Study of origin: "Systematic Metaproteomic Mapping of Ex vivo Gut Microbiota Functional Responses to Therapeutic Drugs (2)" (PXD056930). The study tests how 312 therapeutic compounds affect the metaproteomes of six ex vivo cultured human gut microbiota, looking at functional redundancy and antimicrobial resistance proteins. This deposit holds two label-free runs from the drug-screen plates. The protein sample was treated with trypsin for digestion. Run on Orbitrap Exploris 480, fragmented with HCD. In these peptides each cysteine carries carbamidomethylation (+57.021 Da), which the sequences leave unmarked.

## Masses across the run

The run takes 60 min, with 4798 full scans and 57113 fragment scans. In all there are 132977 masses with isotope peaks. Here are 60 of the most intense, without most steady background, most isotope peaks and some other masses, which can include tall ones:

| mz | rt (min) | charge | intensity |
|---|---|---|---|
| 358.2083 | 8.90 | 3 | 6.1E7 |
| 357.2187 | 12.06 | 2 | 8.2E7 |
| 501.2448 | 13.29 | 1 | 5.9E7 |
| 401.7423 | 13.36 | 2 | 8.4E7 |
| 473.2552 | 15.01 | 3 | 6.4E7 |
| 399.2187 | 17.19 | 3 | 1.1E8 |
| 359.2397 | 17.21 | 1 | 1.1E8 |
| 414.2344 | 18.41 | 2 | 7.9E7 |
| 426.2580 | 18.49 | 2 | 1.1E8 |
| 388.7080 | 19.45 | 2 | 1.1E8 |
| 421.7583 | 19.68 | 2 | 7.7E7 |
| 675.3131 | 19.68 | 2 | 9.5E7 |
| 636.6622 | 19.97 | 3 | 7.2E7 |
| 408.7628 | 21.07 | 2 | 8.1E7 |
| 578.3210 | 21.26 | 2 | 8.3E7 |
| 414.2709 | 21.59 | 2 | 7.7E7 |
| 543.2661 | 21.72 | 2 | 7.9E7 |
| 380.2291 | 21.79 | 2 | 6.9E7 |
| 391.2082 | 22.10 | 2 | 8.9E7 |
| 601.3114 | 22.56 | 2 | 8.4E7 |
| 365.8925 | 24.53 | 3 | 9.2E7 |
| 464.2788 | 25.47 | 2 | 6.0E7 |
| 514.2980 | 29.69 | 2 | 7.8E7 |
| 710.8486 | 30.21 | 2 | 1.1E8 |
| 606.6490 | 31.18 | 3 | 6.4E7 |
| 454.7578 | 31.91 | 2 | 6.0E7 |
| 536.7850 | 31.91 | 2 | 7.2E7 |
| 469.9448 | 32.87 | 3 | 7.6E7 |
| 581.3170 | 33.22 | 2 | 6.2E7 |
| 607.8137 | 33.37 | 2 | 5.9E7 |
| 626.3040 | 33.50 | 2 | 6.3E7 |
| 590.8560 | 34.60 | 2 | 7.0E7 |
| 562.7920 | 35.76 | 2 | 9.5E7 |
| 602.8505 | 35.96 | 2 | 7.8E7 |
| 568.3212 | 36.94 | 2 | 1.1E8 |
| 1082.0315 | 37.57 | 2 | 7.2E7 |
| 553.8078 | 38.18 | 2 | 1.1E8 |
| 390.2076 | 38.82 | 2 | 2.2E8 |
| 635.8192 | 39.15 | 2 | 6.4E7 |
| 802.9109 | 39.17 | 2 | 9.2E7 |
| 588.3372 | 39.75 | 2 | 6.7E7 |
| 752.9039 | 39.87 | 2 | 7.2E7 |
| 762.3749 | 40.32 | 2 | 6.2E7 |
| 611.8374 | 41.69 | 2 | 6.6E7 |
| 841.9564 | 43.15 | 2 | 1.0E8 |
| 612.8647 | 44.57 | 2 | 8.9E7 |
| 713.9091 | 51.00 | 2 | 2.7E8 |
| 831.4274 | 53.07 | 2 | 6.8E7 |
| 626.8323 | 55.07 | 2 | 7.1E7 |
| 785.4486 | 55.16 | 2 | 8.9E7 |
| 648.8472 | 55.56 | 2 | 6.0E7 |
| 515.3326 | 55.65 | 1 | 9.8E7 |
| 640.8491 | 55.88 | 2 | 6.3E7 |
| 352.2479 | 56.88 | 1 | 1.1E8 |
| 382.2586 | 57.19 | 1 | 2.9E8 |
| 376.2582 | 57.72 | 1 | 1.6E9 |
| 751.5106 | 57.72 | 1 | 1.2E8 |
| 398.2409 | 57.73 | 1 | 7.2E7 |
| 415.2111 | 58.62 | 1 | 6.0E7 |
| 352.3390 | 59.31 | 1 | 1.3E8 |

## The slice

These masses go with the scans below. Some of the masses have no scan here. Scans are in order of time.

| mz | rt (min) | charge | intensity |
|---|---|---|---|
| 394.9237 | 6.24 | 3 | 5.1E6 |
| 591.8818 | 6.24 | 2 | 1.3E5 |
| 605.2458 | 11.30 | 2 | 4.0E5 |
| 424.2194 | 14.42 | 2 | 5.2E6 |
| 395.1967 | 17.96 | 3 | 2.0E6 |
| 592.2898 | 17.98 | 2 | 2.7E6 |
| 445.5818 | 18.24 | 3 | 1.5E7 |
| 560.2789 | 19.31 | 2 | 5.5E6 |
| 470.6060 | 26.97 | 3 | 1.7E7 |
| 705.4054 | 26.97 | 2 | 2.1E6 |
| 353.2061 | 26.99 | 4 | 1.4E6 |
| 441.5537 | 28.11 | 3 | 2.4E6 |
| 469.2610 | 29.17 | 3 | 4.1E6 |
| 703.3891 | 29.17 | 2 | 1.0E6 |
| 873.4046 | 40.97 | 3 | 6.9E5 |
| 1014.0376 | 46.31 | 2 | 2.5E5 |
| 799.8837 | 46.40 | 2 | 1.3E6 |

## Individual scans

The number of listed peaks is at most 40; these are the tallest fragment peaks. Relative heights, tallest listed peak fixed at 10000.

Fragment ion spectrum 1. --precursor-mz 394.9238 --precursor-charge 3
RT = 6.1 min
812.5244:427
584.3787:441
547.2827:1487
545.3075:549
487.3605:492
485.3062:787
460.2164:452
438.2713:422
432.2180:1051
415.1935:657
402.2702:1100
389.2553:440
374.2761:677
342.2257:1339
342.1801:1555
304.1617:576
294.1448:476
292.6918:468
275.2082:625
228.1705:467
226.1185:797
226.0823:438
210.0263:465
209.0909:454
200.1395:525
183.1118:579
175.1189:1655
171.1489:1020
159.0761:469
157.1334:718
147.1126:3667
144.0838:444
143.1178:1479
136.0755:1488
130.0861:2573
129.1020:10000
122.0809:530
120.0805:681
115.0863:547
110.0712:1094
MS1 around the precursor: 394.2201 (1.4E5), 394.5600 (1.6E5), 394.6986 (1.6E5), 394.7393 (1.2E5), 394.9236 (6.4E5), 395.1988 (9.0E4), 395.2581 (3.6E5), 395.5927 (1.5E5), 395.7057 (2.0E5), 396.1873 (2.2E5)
Peak labels: 147.1126 (y1) | 275.2082 (y2) | 374.2761 (y3) | 487.3605 (y4) | 812.5244 (y7) | 129.1020 (y1-H2O) | 130.0861 (y1-NH3) | 226.1185 (b2-NH3)
Best candidate: NKKPEVIVKK
Certainty: 0.95

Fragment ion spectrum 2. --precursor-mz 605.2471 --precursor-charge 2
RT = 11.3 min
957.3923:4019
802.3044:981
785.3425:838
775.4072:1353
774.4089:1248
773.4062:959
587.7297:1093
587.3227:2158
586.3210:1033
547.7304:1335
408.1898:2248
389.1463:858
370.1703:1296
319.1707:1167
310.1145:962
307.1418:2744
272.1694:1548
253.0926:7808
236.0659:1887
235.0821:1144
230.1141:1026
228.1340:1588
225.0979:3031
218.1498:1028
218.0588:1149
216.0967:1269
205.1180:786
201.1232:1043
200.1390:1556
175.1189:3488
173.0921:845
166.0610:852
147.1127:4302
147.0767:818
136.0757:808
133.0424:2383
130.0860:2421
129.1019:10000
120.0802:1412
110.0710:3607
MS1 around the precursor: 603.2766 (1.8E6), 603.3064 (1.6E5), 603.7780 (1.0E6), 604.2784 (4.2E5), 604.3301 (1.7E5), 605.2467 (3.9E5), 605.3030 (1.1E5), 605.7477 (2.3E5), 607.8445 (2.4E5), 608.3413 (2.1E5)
Peak labels: 147.1127 (y1) | 307.1418 (y2) | 408.1898 (y3) | 785.3425 (y6) | 957.3923 (y8) | 547.7304 (y9²⁺) | 253.0926 (b2) | 310.1145 (b3) | 802.3044 (b7) | 129.1019 (y1-H2O) | 130.0860 (y1-NH3) | 235.0821 (b2-H2O) | 225.0979 (a2) | 110.0710 (H immonium) | 120.0802 (F immonium) | 133.0424 (C(cam) immonium)
Best candidate: DHGDTFETCK
Certainty: 0.99

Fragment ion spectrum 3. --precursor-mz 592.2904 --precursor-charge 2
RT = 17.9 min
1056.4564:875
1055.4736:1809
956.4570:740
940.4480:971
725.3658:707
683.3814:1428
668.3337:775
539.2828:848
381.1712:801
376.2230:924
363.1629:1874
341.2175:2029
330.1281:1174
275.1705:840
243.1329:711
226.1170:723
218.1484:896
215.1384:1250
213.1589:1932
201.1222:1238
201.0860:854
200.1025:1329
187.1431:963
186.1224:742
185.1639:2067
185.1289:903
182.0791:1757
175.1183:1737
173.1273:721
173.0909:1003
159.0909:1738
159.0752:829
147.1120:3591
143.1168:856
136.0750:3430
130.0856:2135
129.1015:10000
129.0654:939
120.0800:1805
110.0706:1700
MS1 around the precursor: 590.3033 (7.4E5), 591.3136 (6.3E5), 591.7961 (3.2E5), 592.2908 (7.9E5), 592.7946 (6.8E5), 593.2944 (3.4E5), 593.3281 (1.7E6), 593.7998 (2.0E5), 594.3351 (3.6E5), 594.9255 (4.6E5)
Peak labels: 147.1120 (y1) | 218.1484 (y2) | 275.1705 (y3) | 376.2230 (y4) | 539.2828 (y5) | 725.3658 (y6) | 940.4480 (y8) | 1055.4736 (y9) | 129.1015 (y1-H2O) | 130.0856 (y1-NH3) | 201.1222 (y2-NH3) | 226.1170 (b2-H2O) | 136.0750 (Y immonium) | 159.0909 (W immonium)
Best candidate: KDNTWYTGAK
Certainty: 0.99

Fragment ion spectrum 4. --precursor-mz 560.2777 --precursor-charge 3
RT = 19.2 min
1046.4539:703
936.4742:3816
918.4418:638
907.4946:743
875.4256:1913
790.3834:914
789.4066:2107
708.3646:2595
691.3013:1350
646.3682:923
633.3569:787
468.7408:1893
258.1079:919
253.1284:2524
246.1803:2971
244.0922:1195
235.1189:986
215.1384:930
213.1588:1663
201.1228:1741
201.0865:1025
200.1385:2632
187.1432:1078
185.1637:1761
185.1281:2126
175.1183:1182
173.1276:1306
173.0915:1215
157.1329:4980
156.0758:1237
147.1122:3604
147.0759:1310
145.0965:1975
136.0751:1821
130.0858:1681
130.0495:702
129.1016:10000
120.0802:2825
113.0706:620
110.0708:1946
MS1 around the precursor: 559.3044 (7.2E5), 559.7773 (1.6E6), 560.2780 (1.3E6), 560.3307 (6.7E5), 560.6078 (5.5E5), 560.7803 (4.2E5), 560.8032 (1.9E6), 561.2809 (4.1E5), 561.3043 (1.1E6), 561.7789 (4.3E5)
Peak labels: 175.1183 (y1) | 633.3569 (y5) | 173.0915 (b2) | 1046.4539 (b10) | 145.0965 (a2) | 110.0708 (H immonium)
Best candidate: TATSDQAEEIHAHIR
Certainty: 0.40

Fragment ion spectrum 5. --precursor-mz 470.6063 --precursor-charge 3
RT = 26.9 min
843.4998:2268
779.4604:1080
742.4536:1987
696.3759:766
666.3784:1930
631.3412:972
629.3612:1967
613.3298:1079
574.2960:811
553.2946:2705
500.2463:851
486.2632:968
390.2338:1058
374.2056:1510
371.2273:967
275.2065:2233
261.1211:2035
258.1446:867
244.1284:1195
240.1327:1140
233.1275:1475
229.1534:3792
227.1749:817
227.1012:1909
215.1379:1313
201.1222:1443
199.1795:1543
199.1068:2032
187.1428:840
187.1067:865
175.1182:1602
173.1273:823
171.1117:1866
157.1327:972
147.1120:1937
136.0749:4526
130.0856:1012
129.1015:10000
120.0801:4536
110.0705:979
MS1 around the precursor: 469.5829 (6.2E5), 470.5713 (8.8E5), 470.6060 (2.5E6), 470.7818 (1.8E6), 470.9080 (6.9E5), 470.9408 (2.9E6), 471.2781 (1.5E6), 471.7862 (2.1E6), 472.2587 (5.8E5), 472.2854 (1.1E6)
Peak labels: 147.1120 (y1) | 275.2065 (y2) | 390.2338 (y3) | 553.2946 (y4) | 666.3784 (y5) | 779.4604 (y6) | 258.1446 (b2) | 631.3412 (b5) | 129.1015 (y1-H2O) | 130.0856 (y1-NH3) | 187.1067 (y3-NH3²⁺) | 240.1327 (b2-H2O) | 500.2463 (b4-H2O) | 613.3298 (b5-H2O) | 374.2056 (internal PYI) | 136.0749 (Y immonium)
Best candidate: EKPYILIYDKK
Certainty: 0.99

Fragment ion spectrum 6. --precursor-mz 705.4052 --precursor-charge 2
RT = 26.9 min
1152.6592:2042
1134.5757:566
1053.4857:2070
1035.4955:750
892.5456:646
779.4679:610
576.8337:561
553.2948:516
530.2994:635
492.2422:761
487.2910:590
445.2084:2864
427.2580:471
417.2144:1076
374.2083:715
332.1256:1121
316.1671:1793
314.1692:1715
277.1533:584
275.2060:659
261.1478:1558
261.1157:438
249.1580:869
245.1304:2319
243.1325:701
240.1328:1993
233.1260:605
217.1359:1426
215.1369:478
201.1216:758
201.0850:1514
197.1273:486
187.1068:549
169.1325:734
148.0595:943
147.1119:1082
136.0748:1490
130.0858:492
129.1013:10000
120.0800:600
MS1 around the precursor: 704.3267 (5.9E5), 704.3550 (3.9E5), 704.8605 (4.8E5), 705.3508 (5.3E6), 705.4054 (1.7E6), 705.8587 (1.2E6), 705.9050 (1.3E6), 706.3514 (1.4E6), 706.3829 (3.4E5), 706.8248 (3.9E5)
The same neutral mass as scan 5, at another charge and at about the same time. The peaks in common include scan 5's y1, y2, y4 and y6.
Peak labels: 147.1119 (y1) | 275.2060 (y2) | 553.2948 (y4) | 779.4679 (y6) | 892.5456 (y7) | 1152.6592 (y9) | 576.8337 (y9²⁺) | 129.1013 (y1-H2O) | 130.0858 (y1-NH3) | 240.1328 (b2-H2O) | 374.2083 (internal PYI) | 487.2910 (internal PYIL) | 136.0748 (Y immonium)
Best candidate: EKPYILIYDKK
Certainty: 0.99

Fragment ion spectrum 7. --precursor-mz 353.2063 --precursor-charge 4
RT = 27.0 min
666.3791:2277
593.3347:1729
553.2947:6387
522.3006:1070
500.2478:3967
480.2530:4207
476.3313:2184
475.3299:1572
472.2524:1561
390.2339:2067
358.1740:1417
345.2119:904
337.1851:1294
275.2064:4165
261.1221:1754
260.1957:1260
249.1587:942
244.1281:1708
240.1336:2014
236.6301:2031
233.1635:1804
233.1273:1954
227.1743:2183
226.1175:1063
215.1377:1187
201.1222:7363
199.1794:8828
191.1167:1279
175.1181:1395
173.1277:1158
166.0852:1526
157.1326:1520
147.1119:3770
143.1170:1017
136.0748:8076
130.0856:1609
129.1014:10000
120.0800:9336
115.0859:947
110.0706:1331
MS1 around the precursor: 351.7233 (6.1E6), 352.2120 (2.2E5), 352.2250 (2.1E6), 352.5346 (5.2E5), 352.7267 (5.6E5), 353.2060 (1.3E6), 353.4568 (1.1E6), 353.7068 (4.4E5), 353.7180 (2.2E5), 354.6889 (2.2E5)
Same neutral mass as scan 6, in a different charge state and at about the same time. Shared peaks include scan 6's y1, y2 and y4.
Peak labels: 147.1119 (y1) | 275.2064 (y2) | 390.2339 (y3) | 553.2947 (y4) | 666.3791 (y5) | 129.1014 (y1-H2O) | 130.0856 (y1-NH3) | 240.1336 (b2-H2O) | 337.1851 (b3-H2O) | 500.2478 (b4-H2O) | 136.0748 (Y immonium)
Best candidate: EKPYILIYDKK
Certainty: 0.99

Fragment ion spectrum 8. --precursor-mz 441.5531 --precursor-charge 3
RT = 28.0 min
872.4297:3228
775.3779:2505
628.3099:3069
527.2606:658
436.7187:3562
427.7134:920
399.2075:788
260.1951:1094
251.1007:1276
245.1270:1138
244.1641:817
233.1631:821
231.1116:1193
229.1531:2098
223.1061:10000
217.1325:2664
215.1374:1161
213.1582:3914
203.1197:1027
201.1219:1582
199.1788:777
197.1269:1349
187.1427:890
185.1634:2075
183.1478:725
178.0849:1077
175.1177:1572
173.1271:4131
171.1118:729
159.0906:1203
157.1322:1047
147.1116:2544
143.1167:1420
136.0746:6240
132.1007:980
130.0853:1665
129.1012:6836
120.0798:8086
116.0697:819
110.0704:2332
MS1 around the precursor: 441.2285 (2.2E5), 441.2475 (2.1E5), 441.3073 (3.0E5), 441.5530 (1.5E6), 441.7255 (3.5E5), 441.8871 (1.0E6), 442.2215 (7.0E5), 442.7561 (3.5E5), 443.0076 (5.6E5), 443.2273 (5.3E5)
Peak labels: 175.1177 (y1) | 399.2075 (y3) | 527.2606 (y4) | 628.3099 (y5) | 775.3779 (y6) | 872.4297 (y7) | 436.7187 (y7²⁺) | 251.1007 (b2) | 427.7134 (y7-H2O²⁺) | 223.1061 (a2) | 173.1271 (internal SI-CO) | 201.1219 (internal SI) | 217.1325 (internal PF-CO) | 245.1270 (internal PF) | 110.0704 (H immonium) | 120.0798 (F immonium) | 136.0746 (Y immonium)
Best candidate: SYSIPFTQHSR
Certainty: 0.99

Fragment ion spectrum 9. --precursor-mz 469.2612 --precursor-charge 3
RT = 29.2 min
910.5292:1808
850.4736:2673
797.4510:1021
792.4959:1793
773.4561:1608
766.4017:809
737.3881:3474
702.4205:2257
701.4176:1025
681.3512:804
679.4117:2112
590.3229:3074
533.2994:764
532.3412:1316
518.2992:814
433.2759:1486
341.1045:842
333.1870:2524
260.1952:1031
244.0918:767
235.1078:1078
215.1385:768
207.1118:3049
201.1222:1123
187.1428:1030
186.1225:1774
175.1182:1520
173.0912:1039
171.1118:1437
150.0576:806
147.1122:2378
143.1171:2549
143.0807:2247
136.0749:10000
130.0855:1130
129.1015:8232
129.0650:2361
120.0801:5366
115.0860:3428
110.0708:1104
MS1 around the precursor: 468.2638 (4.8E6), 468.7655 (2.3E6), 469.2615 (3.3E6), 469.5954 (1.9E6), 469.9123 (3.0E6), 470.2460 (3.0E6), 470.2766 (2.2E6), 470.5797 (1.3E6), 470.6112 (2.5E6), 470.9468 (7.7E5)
Peak labels: 147.1122 (y1) | 433.2759 (y4) | 532.3412 (y5) | 679.4117 (y6) | 792.4959 (y7) | 143.0807 (b2) | 129.1015 (y1-H2O) | 130.0855 (y1-NH3) | 115.0860 (a2) | 244.0918 (internal EGG) | 120.0801 (F immonium)
Best candidate: AAEGGDILFVGTKK
Certainty: 0.90

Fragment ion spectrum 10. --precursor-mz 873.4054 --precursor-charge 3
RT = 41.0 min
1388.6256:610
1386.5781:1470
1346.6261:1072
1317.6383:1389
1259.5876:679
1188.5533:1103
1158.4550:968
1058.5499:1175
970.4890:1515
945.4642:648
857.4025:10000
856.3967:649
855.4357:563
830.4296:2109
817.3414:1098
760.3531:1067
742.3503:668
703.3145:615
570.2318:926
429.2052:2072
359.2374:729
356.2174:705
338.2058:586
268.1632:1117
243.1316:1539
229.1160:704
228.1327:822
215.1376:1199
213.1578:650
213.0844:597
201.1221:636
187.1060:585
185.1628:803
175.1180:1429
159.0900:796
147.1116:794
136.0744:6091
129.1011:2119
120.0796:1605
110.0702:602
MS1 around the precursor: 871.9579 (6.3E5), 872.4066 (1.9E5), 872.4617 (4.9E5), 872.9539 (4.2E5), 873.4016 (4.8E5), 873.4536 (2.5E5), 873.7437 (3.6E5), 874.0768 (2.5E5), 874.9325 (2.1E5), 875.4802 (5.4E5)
Peak labels: 175.1180 (y1) | 359.2374 (y3) | 760.3531 (y7) | 857.4025 (y8) | 429.2052 (y8²⁺) | 970.4890 (y9) | 213.1578 (b2) | 817.3414 (b7) | 1158.4550 (b10) | 1386.5781 (b12) | 742.3503 (y7-H2O) | 185.1628 (a2) | 201.1221 (internal ID-CO) | 213.0844 (internal PD) | 215.1376 (internal EI-CO) | 229.1160 (internal ID) | 243.1316 (internal EI) | 268.1632 (internal IPG) | 570.2318 (internal PDEID) | 136.0744 (Y immonium)
Best candidate: IVDTNCNPDEIDYVIPGNDDAIR
Certainty: 0.90

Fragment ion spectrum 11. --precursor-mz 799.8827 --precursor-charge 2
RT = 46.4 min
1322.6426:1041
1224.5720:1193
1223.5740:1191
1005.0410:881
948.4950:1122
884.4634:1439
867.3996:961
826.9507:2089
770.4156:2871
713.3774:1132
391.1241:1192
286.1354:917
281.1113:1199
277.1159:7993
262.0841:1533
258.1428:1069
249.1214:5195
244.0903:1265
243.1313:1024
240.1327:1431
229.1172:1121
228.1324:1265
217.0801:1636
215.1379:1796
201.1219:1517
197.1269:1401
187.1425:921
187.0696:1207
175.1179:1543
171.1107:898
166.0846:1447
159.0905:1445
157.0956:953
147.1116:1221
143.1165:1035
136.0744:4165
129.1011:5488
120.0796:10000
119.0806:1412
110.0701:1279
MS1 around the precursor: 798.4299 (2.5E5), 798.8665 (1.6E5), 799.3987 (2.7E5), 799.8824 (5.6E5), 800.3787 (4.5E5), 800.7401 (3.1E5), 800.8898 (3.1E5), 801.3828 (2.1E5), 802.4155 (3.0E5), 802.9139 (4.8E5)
Peak labels: 166.0846 (y1) | 281.1113 (y2) | 867.3996 (y7) | 1223.5740 (y11) | 1322.6426 (y12) | 277.1159 (b2) | 249.1214 (a2) | 244.0903 (internal GEG) | 286.1354 (internal EVG) | 120.0796 (F immonium) | 1224.5720 (y11 iso1)
Best candidate: FEVGEGIEKVETDF
Certainty: 0.85

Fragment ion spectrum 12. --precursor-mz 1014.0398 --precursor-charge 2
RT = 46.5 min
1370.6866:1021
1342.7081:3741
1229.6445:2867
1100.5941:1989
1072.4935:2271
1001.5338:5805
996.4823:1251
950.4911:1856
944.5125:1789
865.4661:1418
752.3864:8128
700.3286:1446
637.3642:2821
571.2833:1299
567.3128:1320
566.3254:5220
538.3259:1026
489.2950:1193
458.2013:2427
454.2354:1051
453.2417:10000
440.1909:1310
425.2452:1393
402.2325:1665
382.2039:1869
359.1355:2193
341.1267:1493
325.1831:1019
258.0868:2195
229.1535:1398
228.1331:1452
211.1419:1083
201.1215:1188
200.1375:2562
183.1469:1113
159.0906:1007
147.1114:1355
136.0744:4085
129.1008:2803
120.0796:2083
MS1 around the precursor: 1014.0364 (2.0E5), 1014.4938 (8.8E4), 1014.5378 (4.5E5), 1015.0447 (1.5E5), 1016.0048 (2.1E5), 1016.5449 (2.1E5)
Peak labels: 147.1114 (y1) | 489.2950 (y4) | 944.5125 (y8) | 1001.5338 (y9) | 1100.5941 (y10) | 1229.6445 (y11) | 1342.7081 (y12) | 228.1331 (b2) | 325.1831 (b3) | 129.1008 (y1-H2O) | 200.1375 (a2) | 341.1267 (internal PCT-H2O) | 359.1355 (internal PCT) | 458.2013 (internal PCTV) | 571.2833 (internal PCTVI) | 700.3286 (internal PCTVIE)
Best candidate: NLPCTVIEVGPCVVTQIK
Certainty: 0.90

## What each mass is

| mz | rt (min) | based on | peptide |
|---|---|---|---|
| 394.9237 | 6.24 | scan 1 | NKKPEVIVKK |
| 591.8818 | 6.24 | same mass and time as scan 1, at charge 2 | NKKPEVIVKK |
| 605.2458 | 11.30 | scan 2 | DHGDTFETCK |
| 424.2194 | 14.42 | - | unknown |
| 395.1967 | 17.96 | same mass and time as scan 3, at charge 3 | KDNTWYTGAK |
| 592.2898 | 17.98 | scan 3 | KDNTWYTGAK |
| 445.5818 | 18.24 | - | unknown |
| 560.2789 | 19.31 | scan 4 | TATSDQAEEIHAHIR (only a guess) |
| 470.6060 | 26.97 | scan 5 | EKPYILIYDKK |
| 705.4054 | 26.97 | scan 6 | EKPYILIYDKK |
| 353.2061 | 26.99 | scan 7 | EKPYILIYDKK |
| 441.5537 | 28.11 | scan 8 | SYSIPFTQHSR |
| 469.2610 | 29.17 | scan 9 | AAEGGDILFVGTKK |
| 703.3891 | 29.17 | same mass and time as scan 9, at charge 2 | AAEGGDILFVGTKK |
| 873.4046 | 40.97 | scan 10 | IVDTNCNPDEIDYVIPGNDDAIR |
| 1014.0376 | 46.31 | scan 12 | NLPCTVIEVGPCVVTQIK |
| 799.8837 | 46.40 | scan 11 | FEVGEGIEKVETDF |